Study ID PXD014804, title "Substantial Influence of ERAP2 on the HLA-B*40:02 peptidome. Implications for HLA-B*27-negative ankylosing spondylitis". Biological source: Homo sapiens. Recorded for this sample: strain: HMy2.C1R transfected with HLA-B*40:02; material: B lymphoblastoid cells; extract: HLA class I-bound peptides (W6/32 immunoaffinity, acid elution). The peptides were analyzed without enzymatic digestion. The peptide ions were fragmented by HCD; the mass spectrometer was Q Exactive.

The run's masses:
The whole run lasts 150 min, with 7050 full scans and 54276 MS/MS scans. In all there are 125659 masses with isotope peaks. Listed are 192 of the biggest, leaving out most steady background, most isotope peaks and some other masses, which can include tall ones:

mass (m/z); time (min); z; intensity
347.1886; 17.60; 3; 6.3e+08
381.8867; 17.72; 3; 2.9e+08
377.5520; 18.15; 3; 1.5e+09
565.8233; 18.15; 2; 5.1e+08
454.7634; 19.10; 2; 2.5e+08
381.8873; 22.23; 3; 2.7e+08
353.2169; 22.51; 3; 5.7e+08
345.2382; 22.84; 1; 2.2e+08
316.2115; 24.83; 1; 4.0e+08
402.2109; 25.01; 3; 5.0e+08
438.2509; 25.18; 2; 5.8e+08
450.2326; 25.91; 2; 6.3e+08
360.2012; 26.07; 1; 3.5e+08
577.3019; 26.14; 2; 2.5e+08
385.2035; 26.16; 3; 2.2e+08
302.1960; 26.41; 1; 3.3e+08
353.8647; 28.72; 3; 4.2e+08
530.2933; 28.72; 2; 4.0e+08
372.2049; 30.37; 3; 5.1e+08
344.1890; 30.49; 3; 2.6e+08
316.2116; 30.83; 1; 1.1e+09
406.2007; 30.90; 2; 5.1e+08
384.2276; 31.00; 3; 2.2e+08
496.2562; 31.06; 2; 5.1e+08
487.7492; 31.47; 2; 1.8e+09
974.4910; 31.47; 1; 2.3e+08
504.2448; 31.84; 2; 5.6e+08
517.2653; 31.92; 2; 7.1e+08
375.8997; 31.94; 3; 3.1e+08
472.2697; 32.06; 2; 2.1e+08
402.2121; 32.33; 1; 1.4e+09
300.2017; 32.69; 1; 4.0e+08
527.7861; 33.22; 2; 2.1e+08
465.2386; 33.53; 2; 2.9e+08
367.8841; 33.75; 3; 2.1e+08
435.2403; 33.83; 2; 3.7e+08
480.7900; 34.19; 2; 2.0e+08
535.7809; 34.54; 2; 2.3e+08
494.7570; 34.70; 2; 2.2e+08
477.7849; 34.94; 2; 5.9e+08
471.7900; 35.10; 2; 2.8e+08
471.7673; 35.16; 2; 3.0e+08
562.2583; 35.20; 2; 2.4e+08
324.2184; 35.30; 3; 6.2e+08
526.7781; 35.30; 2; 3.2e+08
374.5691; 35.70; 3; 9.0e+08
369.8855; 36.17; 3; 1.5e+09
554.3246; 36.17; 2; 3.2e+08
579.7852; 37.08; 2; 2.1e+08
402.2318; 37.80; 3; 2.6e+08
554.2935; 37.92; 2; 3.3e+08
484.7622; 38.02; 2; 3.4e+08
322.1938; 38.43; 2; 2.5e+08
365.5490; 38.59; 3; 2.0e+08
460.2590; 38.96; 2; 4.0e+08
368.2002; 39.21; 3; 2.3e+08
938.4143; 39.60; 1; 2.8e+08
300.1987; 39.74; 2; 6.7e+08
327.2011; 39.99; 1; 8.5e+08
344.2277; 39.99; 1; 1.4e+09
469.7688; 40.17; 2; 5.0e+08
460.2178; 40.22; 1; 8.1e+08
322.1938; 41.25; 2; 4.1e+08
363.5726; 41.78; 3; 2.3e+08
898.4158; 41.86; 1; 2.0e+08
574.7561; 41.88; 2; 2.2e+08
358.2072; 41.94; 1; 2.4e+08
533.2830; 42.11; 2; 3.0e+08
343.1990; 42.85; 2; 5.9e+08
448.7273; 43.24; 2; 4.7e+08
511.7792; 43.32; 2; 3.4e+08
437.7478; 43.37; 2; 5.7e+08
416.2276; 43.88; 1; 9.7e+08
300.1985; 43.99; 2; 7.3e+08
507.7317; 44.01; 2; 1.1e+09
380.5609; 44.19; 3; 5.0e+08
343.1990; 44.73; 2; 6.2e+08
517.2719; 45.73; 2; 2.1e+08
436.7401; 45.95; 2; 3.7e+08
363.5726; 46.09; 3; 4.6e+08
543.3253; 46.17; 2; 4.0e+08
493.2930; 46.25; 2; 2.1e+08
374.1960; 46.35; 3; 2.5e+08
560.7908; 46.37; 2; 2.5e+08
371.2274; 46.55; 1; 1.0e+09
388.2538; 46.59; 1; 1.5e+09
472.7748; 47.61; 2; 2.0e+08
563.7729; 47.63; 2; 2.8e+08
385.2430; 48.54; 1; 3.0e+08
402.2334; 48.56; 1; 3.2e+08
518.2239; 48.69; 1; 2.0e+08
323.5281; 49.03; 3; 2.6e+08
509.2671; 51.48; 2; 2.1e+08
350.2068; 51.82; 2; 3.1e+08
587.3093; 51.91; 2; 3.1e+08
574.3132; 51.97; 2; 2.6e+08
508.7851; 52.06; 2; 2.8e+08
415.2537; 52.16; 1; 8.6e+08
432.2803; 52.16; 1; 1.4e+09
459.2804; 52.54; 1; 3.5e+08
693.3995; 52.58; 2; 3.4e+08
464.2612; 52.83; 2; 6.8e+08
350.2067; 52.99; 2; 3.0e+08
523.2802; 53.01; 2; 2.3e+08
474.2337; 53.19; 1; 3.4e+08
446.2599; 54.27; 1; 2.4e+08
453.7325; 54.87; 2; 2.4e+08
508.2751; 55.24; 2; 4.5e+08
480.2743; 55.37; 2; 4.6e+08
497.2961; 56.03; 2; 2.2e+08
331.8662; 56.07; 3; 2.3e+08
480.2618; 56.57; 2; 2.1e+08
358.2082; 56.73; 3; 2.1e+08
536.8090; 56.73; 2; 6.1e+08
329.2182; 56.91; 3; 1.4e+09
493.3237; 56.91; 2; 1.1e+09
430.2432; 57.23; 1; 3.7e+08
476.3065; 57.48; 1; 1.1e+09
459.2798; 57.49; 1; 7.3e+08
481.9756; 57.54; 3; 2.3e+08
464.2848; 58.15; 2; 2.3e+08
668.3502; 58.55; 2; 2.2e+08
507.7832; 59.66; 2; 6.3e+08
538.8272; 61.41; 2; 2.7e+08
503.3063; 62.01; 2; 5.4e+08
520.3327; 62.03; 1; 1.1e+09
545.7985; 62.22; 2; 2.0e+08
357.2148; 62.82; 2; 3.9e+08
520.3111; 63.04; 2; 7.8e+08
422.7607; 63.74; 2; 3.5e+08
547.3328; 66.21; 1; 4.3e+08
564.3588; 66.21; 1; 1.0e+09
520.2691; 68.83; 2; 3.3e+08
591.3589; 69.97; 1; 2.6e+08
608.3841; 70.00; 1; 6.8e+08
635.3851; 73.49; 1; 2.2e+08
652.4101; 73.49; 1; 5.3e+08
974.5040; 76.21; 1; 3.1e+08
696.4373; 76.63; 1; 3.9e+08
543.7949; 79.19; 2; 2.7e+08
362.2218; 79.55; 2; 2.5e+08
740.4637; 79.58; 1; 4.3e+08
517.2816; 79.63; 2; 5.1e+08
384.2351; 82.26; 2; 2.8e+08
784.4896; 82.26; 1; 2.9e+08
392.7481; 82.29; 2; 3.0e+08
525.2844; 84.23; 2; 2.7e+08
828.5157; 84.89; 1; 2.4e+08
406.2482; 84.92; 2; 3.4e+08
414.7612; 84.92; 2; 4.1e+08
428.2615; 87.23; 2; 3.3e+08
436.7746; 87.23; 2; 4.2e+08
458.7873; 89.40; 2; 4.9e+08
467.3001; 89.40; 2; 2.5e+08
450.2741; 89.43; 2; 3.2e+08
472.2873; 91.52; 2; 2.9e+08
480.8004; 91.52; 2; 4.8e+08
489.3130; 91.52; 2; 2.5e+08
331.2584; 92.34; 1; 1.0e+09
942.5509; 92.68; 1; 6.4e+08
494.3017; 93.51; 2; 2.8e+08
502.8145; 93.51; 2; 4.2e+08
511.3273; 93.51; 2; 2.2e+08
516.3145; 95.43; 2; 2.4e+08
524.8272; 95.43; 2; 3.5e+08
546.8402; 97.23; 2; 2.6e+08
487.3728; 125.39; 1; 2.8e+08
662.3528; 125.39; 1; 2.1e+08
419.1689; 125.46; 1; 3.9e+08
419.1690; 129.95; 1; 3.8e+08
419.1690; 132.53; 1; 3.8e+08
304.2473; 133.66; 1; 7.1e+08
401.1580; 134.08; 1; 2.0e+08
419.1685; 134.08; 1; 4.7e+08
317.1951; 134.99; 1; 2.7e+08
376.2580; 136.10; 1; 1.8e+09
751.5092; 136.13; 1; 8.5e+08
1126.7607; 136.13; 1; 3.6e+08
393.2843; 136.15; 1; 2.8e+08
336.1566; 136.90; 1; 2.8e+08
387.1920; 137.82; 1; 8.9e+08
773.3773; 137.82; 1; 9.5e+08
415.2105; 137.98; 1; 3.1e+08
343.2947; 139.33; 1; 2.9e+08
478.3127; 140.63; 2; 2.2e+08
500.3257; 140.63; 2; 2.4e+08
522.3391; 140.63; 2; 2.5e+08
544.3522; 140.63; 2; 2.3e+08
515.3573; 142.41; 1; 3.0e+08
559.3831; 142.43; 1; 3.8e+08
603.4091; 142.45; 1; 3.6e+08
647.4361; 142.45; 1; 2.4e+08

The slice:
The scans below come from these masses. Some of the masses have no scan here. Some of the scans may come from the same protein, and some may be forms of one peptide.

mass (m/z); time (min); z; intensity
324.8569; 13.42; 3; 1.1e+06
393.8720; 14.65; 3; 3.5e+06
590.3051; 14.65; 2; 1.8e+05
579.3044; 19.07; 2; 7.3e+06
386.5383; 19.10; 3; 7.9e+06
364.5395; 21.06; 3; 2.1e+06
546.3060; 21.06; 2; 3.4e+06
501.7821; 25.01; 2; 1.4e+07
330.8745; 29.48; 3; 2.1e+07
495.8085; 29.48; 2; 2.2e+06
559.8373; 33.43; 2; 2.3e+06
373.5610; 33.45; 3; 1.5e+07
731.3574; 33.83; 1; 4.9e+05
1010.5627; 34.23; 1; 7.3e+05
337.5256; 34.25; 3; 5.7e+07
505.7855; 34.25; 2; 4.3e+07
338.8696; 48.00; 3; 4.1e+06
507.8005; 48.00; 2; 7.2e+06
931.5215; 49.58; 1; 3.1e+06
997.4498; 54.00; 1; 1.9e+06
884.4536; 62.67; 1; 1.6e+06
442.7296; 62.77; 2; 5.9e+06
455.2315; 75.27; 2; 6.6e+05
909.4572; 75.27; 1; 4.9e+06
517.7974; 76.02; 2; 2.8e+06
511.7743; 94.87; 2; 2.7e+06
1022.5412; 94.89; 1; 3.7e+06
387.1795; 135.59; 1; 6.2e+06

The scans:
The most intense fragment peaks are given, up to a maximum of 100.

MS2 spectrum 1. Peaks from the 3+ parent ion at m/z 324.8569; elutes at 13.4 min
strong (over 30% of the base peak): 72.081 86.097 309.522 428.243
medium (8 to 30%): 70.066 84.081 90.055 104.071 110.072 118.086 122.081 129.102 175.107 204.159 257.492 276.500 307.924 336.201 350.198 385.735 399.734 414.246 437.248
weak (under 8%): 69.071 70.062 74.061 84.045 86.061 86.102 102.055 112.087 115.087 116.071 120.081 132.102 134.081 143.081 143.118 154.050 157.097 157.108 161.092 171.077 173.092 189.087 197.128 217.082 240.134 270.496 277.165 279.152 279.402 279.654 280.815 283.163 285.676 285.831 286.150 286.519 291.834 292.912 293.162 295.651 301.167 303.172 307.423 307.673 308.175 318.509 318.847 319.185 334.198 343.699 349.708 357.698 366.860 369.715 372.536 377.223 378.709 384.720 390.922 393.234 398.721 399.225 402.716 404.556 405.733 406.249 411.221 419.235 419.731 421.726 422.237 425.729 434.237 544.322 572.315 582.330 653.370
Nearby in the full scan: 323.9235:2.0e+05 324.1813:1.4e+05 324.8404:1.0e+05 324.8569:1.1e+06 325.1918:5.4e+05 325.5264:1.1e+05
Annotated peaks: [(118.09, "y1 +V"), (175.11, "y2 +G"), (286.15, "b2 +RE"), (414.25, "b3 +K"), (285.68, "b4++ +R"), (350.20, "b5++ +E"), (399.73, "b6++ +V"), (428.24, "b7++ +G"), (157.10, "y2-H2O"), (277.17, "b4-NH3++"), (419.24, "b7-H2O++"), (419.73, "b7-NH3++"), (319.19, "p-NH3+++"), (72.08, "imm V"), (84.05, "imm E-H2O"), (84.08, "imm K-NH3"), (102.06, "imm E"), (112.09, "imm R-NH3")]
Top hit: REKREVGV
Certainty: 99%
Source protein: Nuclear speckle splicing regulatory protein 1 (NSRP1, Q9H0G5)

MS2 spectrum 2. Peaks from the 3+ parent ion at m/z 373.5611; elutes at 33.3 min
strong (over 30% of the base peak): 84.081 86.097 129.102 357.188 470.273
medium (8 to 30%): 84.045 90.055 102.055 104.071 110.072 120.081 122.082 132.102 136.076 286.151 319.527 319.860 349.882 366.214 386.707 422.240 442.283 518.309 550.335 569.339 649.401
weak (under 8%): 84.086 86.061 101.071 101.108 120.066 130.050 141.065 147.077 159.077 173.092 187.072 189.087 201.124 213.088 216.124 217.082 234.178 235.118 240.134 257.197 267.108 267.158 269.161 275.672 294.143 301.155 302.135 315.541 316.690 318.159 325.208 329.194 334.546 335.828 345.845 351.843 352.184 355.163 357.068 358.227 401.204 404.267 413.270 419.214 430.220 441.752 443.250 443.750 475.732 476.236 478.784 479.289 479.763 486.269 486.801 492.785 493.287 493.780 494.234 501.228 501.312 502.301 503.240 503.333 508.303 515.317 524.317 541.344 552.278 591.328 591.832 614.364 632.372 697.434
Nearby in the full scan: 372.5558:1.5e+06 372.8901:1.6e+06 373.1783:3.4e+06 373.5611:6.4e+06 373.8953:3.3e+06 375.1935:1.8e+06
Annotated peaks: [(90.06, "y1 +A"), (147.08, "y2 +G"), (294.14, "y3 +F"), (422.24, "y4 +K"), (550.34, "y5 +K"), (275.67, "y5++"), (649.40, "y6 +V"), (325.21, "y6++"), (286.15, "b2 +RE"), (357.19, "b3 +A"), (470.27, "b4 +L"), (569.34, "b5 +V"), (697.43, "b6 +K"), (413.27, "b7++ +K"), (486.80, "b8++ +F"), (515.32, "b9++ +G"), (267.16, "y5-NH3++"), (632.37, "y6-NH3"), (316.69, "y6-NH3++"), (404.27, "b7-H2O++"), (329.19, "a3"), (541.34, "a5"), (257.20, "int KK"), (503.33, "int VKKF"), (84.05, "imm E-H2O"), (84.08, "imm K-NH3"), (86.10, "imm L/I"), (101.11, "imm K"), (102.06, "imm E"), (120.08, "imm F")]
Top hit: REALVKKFGA
Certainty: 99%
Source protein: Telomeric repeat-binding factor 2-interacting protein 1 (TERF2IP, Q9NYB0)

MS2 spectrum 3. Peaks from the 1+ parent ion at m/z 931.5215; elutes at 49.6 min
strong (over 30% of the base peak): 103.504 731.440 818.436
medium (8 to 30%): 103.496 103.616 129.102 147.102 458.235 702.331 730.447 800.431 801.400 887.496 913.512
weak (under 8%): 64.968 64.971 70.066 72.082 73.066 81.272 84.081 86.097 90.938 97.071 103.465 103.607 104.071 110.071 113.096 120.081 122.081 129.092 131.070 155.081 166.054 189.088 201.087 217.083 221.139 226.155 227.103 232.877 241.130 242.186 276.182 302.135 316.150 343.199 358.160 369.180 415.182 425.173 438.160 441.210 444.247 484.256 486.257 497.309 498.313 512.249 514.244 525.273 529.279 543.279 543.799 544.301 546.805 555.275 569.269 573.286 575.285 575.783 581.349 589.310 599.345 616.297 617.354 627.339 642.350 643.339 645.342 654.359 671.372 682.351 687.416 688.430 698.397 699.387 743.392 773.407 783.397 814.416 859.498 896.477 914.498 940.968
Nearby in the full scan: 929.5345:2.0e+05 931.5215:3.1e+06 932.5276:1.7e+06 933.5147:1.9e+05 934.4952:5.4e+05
Annotated peaks: [(731.44, "y7"), (201.09, "b2 +AE"), (302.14, "b3 +T"), (458.24, "b4 +R"), (529.28, "b5 +A"), (699.39, "b7 +GL"), (800.43, "b8 +T"), (441.21, "b4-NH3"), (512.25, "b5-NH3"), (569.27, "b6-NH3"), (682.35, "b7-NH3"), (783.40, "b8-NH3"), (913.51, "p-H2O"), (914.50, "p-NH3"), (343.20, "int AGLT"), (86.10, "imm L/I")]
Top hit: AETRAGLTL
Certainty: 98%
Source protein: BOS complex subunit NOMO1 (NOMO1, Q15155) (or a close relative)

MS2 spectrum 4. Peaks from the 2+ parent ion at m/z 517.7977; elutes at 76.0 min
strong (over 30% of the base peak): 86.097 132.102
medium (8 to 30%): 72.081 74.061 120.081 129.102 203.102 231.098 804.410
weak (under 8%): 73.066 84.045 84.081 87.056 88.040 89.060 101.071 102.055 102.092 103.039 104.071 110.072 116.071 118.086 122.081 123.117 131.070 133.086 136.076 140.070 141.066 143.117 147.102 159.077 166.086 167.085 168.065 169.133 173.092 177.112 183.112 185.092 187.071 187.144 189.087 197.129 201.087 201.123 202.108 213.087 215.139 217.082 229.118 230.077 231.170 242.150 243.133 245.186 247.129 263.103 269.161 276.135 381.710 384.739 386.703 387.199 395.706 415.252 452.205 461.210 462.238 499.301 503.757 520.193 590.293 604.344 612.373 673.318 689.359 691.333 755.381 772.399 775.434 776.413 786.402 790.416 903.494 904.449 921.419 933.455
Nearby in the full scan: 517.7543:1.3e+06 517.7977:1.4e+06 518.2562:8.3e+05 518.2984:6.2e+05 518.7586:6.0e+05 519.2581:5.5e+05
Annotated peaks: [(132.10, "y1 +I"), (245.19, "y2 +I"), (187.07, "b2 +GE"), (462.24, "b4 +KF"), (590.29, "b5 +Q"), (689.36, "b6 +V"), (790.42, "b7 +T"), (395.71, "b7++"), (903.49, "b8 +I"), (772.40, "b7-H2O"), (386.70, "b7-H2O++"), (387.20, "b7-NH3++"), (159.08, "a2"), (183.11, "int VT-H2O"), (187.14, "int TI-CO"), (197.13, "int TI-H2O"), (201.12, "int VT"), (215.14, "int TI"), (276.14, "int FQ"), (72.08, "imm V"), (74.06, "imm T"), (84.05, "imm E-H2O"), (84.08, "imm K-NH3"), (86.10, "imm L/I"), (101.07, "imm Q"), (102.06, "imm E"), (120.08, "imm F")]
Top hit: GEKFQVTII
Certainty: 98%
Source protein: Popeye domain-containing protein 1 (POPDC1, Q8NE79)

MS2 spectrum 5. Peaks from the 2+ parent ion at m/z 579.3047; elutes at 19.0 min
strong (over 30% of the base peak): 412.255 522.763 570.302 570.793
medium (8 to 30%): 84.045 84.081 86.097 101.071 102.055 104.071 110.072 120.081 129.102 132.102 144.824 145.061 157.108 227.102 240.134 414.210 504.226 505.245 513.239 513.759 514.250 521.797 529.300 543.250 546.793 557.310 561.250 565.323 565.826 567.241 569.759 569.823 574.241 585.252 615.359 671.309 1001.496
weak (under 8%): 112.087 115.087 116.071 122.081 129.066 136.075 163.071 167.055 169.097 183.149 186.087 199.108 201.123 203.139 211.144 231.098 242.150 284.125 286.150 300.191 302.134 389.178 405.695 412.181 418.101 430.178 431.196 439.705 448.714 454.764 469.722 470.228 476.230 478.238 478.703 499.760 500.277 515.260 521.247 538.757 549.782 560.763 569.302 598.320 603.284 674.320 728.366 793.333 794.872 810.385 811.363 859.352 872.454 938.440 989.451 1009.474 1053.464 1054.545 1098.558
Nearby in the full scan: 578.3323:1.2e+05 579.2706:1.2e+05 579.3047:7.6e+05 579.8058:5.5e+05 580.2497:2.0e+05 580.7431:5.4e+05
Annotated peaks: [(132.10, "y1 +L"), (203.14, "y2 +A"), (615.36, "y5 +QRQ"), (872.45, "y7 +QE"), (1001.50, "y8 +E"), (286.15, "b2 +RE"), (414.21, "b3 +Q"), (543.25, "b4 +E"), (671.31, "b5 +Q"), (478.24, "b7++ +RQ"), (513.76, "b8++ +A"), (598.32, "y5-NH3"), (810.39, "b6-NH3"), (405.70, "b6-NH3++"), (938.44, "b7-NH3"), (469.72, "b7-NH3++"), (1009.47, "b8-NH3"), (505.25, "b8-NH3++"), (515.26, "a4"), (570.30, "p-H2O++"), (570.79, "p-NH3++"), (84.05, "imm E-H2O"), (86.10, "imm L/I"), (101.07, "imm Q"), (102.06, "imm E"), (112.09, "imm R-NH3"), (470.23, "b7-NH3++ isotope")]
Top hit: REQEQRQAL
Certainty: 99%
Source protein: Small ribosomal subunit protein mS26 (MRPS26, Q9BYN8)

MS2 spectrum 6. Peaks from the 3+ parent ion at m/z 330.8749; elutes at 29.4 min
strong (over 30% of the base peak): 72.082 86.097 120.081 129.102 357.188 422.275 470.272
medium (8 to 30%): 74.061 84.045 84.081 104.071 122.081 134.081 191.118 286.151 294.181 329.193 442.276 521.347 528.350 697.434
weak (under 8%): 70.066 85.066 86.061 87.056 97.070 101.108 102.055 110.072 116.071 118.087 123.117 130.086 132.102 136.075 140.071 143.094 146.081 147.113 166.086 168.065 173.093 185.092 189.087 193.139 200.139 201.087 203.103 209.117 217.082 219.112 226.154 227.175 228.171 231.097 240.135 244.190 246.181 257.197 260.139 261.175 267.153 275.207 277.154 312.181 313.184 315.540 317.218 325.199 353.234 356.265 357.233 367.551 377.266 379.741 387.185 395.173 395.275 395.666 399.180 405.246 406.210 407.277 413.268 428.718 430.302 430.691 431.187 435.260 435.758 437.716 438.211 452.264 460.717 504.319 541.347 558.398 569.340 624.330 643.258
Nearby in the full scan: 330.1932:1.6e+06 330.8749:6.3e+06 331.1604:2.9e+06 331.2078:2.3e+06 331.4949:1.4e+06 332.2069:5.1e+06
Relative to scan 2, this peptide measures about 128.06 Da lighter. The peaks in common include that scan's b2, b3, b4, b5, b6 and b7++. Moved by the same mass, divided by the ion's charge: that scan's y3 to 166.09 (y1 here), y4 to 294.18 (y2 here), y5 to 422.28 (y3 here), y6 to 521.35 (y4 here), y6++ to 261.18 (y4++ here).
Annotated peaks: [(166.09, "y1 +F"), (294.18, "y2 +K"), (422.28, "y3 +K"), (521.35, "y4 +V"), (261.18, "y4++"), (353.23, "y6++ +AL"), (286.15, "b2 +RE"), (357.19, "b3 +A"), (470.27, "b4 +L"), (569.34, "b5 +V"), (697.43, "b6 +K"), (413.27, "b7++ +K"), (277.15, "y2-NH3"), (405.25, "y3-NH3"), (504.32, "y4-NH3"), (452.26, "b4-H2O"), (329.19, "a3"), (442.28, "a4"), (541.35, "a5"), (325.20, "p-NH3+++"), (173.09, "int EA-CO"), (201.09, "int EA"), (228.17, "int VK"), (257.20, "int KK"), (356.27, "int VKK"), (72.08, "imm V"), (84.05, "imm E-H2O"), (84.08, "imm K-NH3"), (86.10, "imm L/I"), (101.11, "imm K"), (102.06, "imm E"), (120.08, "imm F")]
Top hit: REALVKKF
Certainty: 99%
Source protein: Telomeric repeat-binding factor 2-interacting protein 1 (TERF2IP, Q9NYB0)

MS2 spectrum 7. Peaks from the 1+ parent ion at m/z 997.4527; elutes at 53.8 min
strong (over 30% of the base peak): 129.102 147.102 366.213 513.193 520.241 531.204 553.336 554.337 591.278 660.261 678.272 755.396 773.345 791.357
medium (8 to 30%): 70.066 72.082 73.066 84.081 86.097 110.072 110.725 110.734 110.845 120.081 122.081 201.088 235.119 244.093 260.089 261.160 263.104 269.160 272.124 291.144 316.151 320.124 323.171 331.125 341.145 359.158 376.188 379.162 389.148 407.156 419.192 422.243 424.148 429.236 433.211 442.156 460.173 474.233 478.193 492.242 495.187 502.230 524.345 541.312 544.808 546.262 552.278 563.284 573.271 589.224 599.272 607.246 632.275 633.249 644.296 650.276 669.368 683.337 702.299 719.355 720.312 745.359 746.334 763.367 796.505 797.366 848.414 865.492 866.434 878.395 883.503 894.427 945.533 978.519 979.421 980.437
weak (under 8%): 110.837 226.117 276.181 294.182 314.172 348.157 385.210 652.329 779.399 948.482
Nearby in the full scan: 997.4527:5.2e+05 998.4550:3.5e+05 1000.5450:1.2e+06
Annotated peaks: [(797.37, "y8"), (201.09, "b2 +AE"), (272.12, "b3 +A"), (359.16, "b4 +S"), (531.20, "b6 +GD"), (678.27, "b7 +F"), (791.36, "b8 +I"), (878.40, "b9 +S"), (513.19, "b6-H2O"), (660.26, "b7-H2O"), (773.35, "b8-H2O"), (650.28, "a7"), (763.37, "a8"), (260.09, "int SGD"), (320.12, "int GDF"), (331.13, "int ASGD"), (376.19, "int DFI"), (407.16, "int SGDF"), (433.21, "int GDFI"), (86.10, "imm L/I"), (120.08, "imm F")]
Top hit: AEASGDFIST
Certainty: 99%
Source protein: Telomeric repeat-binding factor 2-interacting protein 1 (TERF2IP, Q9NYB0)

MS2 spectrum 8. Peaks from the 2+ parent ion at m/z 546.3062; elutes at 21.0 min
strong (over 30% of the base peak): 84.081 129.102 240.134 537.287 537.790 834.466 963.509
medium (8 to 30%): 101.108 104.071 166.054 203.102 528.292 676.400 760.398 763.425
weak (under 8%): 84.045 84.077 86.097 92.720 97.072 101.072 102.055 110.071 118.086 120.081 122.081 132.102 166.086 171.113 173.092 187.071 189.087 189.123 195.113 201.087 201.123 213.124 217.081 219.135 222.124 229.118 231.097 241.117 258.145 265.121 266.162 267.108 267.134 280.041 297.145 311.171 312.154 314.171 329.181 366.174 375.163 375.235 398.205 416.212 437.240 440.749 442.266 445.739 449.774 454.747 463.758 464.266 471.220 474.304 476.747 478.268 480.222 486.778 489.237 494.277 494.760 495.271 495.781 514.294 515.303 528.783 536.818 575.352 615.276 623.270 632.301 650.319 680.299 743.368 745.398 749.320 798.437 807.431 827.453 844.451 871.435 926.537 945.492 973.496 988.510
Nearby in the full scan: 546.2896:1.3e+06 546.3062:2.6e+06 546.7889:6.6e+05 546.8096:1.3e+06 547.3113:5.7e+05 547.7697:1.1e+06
Annotated peaks: [(219.14, "y2 +VT"), (375.24, "y3 +R"), (474.30, "y4 +V"), (575.35, "y5 +T"), (676.40, "y6 +T"), (763.43, "y7 +S"), (834.47, "y8 +A"), (963.51, "y9 +E"), (258.15, "b2 +KE"), (329.18, "b3 +A"), (416.21, "b4 +S"), (437.24, "b8++"), (486.78, "b9++ +V"), (102.06, "y1-H2O"), (201.12, "y2-H2O"), (945.49, "y9-H2O"), (240.13, "b2-H2O"), (241.12, "b2-NH3"), (311.17, "b3-H2O"), (312.15, "b3-NH3"), (398.21, "b4-H2O"), (478.27, "b9-NH3++"), (101.11, "a1"), (537.79, "p-NH3++"), (84.05, "imm E-H2O"), (84.08, "imm K-NH3")]
Top hit: KEASTTVRVT
Certainty: 99%
Source protein: BOS complex subunit NOMO1 (NOMO1, Q15155) (or a close relative)

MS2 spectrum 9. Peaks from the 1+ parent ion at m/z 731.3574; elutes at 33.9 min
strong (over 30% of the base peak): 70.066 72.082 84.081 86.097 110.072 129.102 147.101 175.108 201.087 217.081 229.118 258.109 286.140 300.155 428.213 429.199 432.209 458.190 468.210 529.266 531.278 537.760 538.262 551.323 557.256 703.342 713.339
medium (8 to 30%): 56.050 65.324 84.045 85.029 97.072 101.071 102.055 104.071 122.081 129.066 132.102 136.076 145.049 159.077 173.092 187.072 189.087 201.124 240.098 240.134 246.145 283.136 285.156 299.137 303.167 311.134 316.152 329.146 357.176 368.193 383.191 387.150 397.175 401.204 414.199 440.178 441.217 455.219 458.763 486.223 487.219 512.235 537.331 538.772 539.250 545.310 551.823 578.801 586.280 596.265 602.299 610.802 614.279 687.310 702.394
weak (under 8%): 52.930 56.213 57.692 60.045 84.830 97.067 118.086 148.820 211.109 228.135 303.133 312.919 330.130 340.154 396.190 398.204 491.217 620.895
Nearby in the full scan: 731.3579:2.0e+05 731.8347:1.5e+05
Annotated peaks: [(118.09, "y1 +V"), (175.11, "y2 +G"), (246.15, "y3 +A"), (303.17, "y4 +G"), (432.21, "y5 +E"), (531.28, "y6 +V"), (201.09, "b2 +AE"), (300.16, "b3 +V"), (429.20, "b4 +E"), (486.22, "b5 +G"), (557.26, "b6 +A"), (614.28, "b7 +G"), (228.14, "y3-H2O"), (285.16, "y4-H2O"), (414.20, "y5-H2O"), (468.21, "b5-H2O"), (539.25, "b6-H2O"), (596.27, "b7-H2O"), (173.09, "a2"), (401.20, "a4"), (529.27, "a6"), (586.28, "a7"), (240.10, "int EGA-H2O"), (258.11, "int EGA"), (286.14, "int VEG"), (357.18, "int VEGA"), (72.08, "imm V"), (84.05, "imm E-H2O"), (102.06, "imm E")]
Top hit: AEVEGAGV
Certainty: 99%
Source protein: Arrestin domain-containing protein 1 (ARRDC1, Q8N5I2)

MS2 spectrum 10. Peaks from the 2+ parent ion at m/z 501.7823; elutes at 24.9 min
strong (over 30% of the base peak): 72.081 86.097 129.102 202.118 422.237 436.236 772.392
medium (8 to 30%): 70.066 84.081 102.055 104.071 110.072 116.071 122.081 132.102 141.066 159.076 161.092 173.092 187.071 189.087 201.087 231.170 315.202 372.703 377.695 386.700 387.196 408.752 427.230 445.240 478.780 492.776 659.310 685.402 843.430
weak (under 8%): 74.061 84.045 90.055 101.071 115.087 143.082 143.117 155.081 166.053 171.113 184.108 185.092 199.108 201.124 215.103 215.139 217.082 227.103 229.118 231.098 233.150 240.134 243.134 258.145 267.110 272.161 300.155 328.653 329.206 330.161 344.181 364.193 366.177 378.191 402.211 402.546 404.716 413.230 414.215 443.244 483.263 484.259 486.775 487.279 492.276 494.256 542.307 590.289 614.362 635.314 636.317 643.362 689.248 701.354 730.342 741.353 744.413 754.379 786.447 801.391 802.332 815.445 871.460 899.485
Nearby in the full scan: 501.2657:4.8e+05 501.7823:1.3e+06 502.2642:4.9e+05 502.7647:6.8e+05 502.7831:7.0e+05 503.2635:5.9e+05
Annotated peaks: [(132.10, "y1 +L"), (231.17, "y2 +V"), (408.75, "y7++"), (187.07, "b2 +GE"), (414.22, "b4 +AR"), (542.31, "b5 +K"), (643.36, "b6 +T"), (772.39, "b7 +E"), (386.70, "b7++"), (871.46, "b8 +V"), (436.24, "b8++"), (443.24, "y4-H2O"), (754.38, "b7-H2O"), (377.70, "b7-H2O++"), (378.19, "b7-NH3++"), (427.23, "b8-H2O++"), (159.08, "a2"), (492.78, "p-H2O++"), (72.08, "imm V"), (74.06, "imm T"), (84.05, "imm E-H2O"), (84.08, "imm K-NH3"), (86.10, "imm L/I"), (102.06, "imm E")]
Top hit: GEARKTEVL
Certainty: 98%
Source protein: Tyrosine-protein kinase JAK3 (JAK3, P52333)

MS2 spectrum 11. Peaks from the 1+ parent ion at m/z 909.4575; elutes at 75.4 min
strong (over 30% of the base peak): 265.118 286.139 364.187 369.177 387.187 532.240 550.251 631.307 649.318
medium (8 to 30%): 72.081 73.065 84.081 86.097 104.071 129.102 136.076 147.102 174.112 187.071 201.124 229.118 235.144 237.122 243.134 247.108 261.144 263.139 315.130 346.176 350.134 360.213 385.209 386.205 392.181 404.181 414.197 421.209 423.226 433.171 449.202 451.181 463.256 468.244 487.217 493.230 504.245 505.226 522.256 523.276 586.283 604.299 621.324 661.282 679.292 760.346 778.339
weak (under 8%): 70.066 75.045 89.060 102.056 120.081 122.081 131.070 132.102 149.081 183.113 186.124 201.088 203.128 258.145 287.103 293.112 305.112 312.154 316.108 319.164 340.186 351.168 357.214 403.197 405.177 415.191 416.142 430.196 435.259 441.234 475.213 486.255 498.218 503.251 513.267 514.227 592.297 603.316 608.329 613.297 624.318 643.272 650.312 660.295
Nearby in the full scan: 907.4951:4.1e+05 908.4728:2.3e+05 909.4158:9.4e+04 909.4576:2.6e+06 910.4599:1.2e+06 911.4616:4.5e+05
Annotated peaks: [(132.10, "y1 +L"), (261.14, "y2 +E"), (360.21, "y3 +V"), (523.28, "y4 +Y"), (624.32, "y5 +T"), (187.07, "b2 +GE"), (286.14, "b3 +V"), (387.19, "b4 +T"), (550.25, "b5 +Y"), (649.32, "b6 +V"), (243.13, "y2-H2O"), (369.18, "b4-H2O"), (532.24, "b5-H2O"), (631.31, "b6-H2O"), (760.35, "b7-H2O"), (258.15, "a3"), (522.26, "a5"), (621.32, "a6"), (346.18, "int VTY-H2O"), (364.19, "int VTY"), (392.18, "int YVE"), (463.26, "int VTYV"), (493.23, "int EVTY"), (72.08, "imm V"), (86.10, "imm L/I"), (102.06, "imm E"), (136.08, "imm Y")]
Top hit: GEVTYVEL
Certainty: 90%
Next best: GLDTYVEI (prob. 5%)
More than one sequence is compatible with the scan.
Source protein: Heterogeneous nuclear ribonucleoprotein M (HNRNPM, P52272) (or a close relative)

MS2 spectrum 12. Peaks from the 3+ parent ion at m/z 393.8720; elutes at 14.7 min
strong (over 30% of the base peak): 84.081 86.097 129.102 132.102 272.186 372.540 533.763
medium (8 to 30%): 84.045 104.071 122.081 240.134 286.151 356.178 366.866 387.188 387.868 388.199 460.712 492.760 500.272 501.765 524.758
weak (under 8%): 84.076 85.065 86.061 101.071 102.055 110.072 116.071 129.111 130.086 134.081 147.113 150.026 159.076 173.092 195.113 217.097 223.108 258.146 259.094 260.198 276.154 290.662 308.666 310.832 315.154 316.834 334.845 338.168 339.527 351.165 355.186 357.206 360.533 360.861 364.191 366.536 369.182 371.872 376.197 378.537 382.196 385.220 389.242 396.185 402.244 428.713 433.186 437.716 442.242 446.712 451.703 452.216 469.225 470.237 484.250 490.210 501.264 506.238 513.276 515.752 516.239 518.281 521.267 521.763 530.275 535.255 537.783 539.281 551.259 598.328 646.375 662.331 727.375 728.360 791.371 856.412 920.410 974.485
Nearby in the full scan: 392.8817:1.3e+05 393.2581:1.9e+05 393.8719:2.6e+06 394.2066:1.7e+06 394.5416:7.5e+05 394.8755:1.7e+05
Annotated peaks: [(132.10, "y1 +L"), (260.20, "y2 +K"), (389.24, "y3 +E"), (518.28, "y4 +E"), (646.38, "y5 +K"), (286.15, "b2 +RE"), (433.19, "b3 +M(+15.99)"), (217.10, "b3++"), (662.33, "b5 +TK"), (791.37, "b6 +E"), (396.19, "b6++"), (920.41, "b7 +E"), (460.71, "b7++"), (524.76, "b8++ +K"), (500.27, "y4-H2O"), (470.24, "b4-CH4SO"), (598.33, "b5-CH4SO"), (727.38, "b6-CH4SO"), (387.19, "b6-H2O++"), (856.41, "b7-CH4SO"), (451.70, "b7-H2O++"), (515.75, "b8-H2O++"), (516.24, "b8-NH3++"), (129.11, "a1"), (372.54, "p-CH4SO+++"), (387.87, "p-H2O+++"), (388.20, "p-NH3+++"), (84.05, "imm E-H2O"), (84.08, "imm K-NH3"), (86.10, "imm L/I"), (102.06, "imm E")]
Top hit: REM(+15.99)TKEEKL
Certainty: 99%
Source protein: Translation initiation factor eIF2B subunit delta (EIF2B4, Q9UI10)

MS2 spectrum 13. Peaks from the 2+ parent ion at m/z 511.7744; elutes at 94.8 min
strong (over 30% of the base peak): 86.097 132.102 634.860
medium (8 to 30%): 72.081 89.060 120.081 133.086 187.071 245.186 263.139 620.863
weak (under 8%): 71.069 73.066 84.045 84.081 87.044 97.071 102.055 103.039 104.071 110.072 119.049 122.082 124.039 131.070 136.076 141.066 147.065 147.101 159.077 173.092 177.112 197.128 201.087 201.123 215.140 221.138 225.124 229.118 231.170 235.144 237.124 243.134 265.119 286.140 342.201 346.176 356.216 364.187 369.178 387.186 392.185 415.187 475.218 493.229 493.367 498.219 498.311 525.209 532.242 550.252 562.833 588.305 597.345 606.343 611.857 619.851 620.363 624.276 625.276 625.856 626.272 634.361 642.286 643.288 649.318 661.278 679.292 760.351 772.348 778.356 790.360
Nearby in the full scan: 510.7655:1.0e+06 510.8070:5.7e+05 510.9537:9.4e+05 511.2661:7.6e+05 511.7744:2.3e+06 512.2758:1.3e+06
Against scan 11, this peptide measures about 113.08 Da heavier. The peaks in common include scan 11's b2, b3, b4, b5, b6 and y1.
Annotated peaks: [(132.10, "y1 +L"), (245.19, "y2 +L"), (187.07, "b2 +GE"), (286.14, "b3 +V"), (387.19, "b4 +T"), (550.25, "b5 +Y"), (649.32, "b6 +V"), (778.36, "b7 +E"), (356.22, "y3-H2O"), (369.18, "b4-H2O"), (532.24, "b5-H2O"), (760.35, "b7-H2O"), (159.08, "a2"), (201.12, "int VT"), (215.14, "int EL-CO"), (225.12, "int EL-H2O"), (229.12, "int EV"), (235.14, "int YV-CO"), (237.12, "int TY-CO"), (243.13, "int EL"), (263.14, "int YV"), (265.12, "int TY"), (342.20, "int VEL"), (346.18, "int VTY-H2O"), (364.19, "int VTY"), (493.23, "int EVTY"), (72.08, "imm V"), (84.05, "imm E-H2O"), (86.10, "imm L/I"), (102.06, "imm E"), (136.08, "imm Y")]
Top hit: GEVTYVELL
Certainty: 99%
Source protein: Heterogeneous nuclear ribonucleoprotein M (HNRNPM, P52272)

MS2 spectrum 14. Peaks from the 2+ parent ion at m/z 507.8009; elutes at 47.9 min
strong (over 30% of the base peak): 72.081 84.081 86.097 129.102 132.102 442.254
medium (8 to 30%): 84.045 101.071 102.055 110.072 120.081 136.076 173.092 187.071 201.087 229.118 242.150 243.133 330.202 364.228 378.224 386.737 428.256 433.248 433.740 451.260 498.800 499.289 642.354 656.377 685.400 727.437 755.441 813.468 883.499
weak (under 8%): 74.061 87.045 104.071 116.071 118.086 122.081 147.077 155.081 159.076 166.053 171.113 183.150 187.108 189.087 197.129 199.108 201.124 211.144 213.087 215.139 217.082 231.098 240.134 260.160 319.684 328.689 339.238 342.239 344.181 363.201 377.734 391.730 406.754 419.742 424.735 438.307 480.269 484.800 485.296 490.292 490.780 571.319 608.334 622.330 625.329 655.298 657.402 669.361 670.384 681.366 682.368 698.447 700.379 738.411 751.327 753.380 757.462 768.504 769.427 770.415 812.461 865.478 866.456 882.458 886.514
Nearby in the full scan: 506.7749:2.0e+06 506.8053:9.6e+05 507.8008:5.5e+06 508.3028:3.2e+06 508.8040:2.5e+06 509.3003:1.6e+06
Annotated peaks: [(132.10, "y1 +L"), (260.16, "y2 +Q"), (757.46, "y6"), (642.35, "b5"), (755.44, "b6 +L"), (378.22, "b6++"), (883.50, "b7 +Q"), (442.25, "b7++"), (242.15, "y2-H2O"), (243.13, "y2-NH3"), (240.13, "b2-H2O"), (625.33, "b5-NH3"), (738.41, "b6-NH3"), (433.25, "b7-H2O++"), (433.74, "b7-NH3++"), (498.80, "p-H2O++"), (499.29, "p-NH3++"), (72.08, "imm V"), (84.05, "imm E-H2O"), (84.08, "imm K-NH3"), (86.10, "imm L/I"), (101.07, "imm Q"), (102.06, "imm E")]
Top hit: KEREVLQL
Certainty: 98%
Source protein: Small ribosomal subunit protein mS26 (MRPS26, Q9BYN8)

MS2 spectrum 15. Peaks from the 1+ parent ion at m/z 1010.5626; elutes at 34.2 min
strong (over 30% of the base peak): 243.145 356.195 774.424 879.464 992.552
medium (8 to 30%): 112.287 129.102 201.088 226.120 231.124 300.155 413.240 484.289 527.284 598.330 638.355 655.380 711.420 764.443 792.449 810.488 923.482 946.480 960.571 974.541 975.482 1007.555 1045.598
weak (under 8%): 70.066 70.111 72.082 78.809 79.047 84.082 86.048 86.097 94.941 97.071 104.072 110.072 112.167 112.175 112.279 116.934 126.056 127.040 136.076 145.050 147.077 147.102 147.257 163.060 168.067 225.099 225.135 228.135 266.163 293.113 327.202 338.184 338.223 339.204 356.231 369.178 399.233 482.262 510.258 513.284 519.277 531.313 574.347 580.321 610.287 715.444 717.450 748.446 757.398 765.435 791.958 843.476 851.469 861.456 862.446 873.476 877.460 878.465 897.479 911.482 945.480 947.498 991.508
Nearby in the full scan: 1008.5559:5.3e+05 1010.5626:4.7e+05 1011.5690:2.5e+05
Annotated peaks: [(356.20, "y3 +HSL"), (484.29, "y4 +K"), (598.33, "y5 +N"), (711.42, "y6 +L"), (810.49, "y7 +V"), (201.09, "b2 +AE"), (300.16, "b3 +V"), (413.24, "b4 +L"), (527.28, "b5 +N"), (655.38, "b6 +K"), (792.45, "b7 +H"), (879.46, "b8 +S"), (338.18, "y3-H2O"), (580.32, "y5-H2O"), (510.26, "b5-NH3"), (638.36, "b6-NH3"), (774.42, "b7-H2O"), (861.46, "b8-H2O"), (862.45, "b8-NH3"), (764.44, "a7"), (992.55, "p-H2O"), (225.10, "int HS"), (228.14, "int LN"), (243.15, "int NK"), (266.16, "int KH"), (327.20, "int VLN"), (356.23, "int LNK"), (72.08, "imm V"), (84.08, "imm K-NH3"), (86.10, "imm L/I"), (110.07, "imm H")]
Top hit: AEVLNKHSL
Certainty: 99%
Source protein: Heterogeneous nuclear ribonucleoprotein M (HNRNPM, P52272)

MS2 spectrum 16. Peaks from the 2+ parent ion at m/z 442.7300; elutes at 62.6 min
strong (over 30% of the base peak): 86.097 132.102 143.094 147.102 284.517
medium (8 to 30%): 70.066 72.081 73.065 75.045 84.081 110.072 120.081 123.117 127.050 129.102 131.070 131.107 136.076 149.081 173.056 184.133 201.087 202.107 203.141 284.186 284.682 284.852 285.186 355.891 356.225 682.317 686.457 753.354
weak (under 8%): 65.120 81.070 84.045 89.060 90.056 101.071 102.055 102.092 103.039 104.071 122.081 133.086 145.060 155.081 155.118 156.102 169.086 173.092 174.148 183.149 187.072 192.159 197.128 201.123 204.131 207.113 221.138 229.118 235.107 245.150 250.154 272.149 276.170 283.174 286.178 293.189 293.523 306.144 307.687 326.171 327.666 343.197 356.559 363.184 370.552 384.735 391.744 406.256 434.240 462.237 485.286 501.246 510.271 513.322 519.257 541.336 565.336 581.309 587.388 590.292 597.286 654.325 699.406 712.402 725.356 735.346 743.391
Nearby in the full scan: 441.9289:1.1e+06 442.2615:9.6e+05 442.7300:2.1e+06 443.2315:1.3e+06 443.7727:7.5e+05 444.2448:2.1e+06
Annotated peaks: [(132.10, "y1 +L"), (203.14, "y2 +A"), (565.34, "y5 +KAY"), (283.17, "y5++"), (712.40, "y6 +F"), (173.06, "b2 +GD"), (519.26, "b5 +FKA"), (682.32, "b6 +Y"), (753.35, "b7 +A"), (501.25, "b5-H2O"), (735.35, "b7-H2O"), (145.06, "a2"), (654.33, "a6"), (306.14, "int AYA"), (434.24, "int KAYA"), (462.24, "int DFKA"), (510.27, "int FKAY"), (84.08, "imm K-NH3"), (86.10, "imm L/I"), (120.08, "imm F"), (136.08, "imm Y")]
Top hit: GDFKAYAL
Certainty: 95%
Source protein: BOS complex subunit NOMO1 (NOMO1, Q15155) (or a close relative)

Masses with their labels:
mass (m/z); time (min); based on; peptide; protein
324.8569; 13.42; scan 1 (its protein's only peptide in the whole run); REKREVGV; NSRP1 (rests on one peptide)
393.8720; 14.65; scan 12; REM(+15.99)TKEEKL; EIF2B4
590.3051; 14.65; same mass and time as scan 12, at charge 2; REM(+15.99)TKEEKL; EIF2B4
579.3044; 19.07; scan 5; REQEQRQAL; MRPS26
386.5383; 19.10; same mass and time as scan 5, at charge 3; REQEQRQAL; MRPS26
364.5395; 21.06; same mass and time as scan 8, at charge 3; KEASTTVRVT; NOMO1 (or a close relative)
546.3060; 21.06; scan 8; KEASTTVRVT; NOMO1 (or a close relative)
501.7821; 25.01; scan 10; GEARKTEVL; JAK3
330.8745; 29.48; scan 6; REALVKKF; TERF2IP
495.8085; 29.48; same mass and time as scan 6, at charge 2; REALVKKF; TERF2IP
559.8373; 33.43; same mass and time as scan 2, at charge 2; REALVKKFGA; TERF2IP
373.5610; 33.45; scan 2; REALVKKFGA; TERF2IP
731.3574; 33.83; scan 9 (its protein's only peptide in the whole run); AEVEGAGV; ARRDC1 (rests on one peptide)
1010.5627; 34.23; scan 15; AEVLNKHSL; HNRNPM
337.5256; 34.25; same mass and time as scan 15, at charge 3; AEVLNKHSL; HNRNPM
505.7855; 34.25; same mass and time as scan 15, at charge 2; AEVLNKHSL; HNRNPM
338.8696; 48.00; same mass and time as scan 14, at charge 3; KEREVLQL; MRPS26
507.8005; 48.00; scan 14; KEREVLQL; MRPS26
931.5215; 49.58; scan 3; AETRAGLTL; NOMO1 (or a close relative)
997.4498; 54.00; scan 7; AEASGDFIST; TERF2IP
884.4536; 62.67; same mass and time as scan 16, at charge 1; GDFKAYAL; NOMO1 (or a close relative)
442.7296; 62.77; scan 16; GDFKAYAL; NOMO1 (or a close relative)
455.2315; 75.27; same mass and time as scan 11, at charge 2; GEVTYVEL; HNRNPM (or a close relative)
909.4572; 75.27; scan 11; GEVTYVEL; HNRNPM (or a close relative)
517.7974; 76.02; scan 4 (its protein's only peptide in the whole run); GEKFQVTII; POPDC1 (rests on one peptide)
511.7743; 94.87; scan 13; GEVTYVELL; HNRNPM
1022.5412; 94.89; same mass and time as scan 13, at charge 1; GEVTYVELL; HNRNPM
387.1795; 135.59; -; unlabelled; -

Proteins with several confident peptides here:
- Scans 2, 6 and 7: 3 peptides of Telomeric repeat-binding factor 2-interacting protein 1 (TERF2IP, Q9NYB0). These scans cover residues 72-81 and 378-387 of its 399 residues.
- Scans 3, 8 and 16: 3 peptides of BOS complex subunit NOMO1 (NOMO1, Q15155). These scans cover residues 193-202, 471-479 and 868-875 of its 1222 residues. Each could also come from a close relative.
- Scans 5 and 14: 2 peptides of Small ribosomal subunit protein mS26 (MRPS26, Q9BYN8). These scans cover residues 129-137 and 153-160 of its 205 residues.
- Scans 11, 13 and 15: 3 peptides of Heterogeneous nuclear ribonucleoprotein M (HNRNPM, P52272). These scans cover residues 96-104 and 129-137 of its 730 residues. 1 of the peptides could also come from a close relative.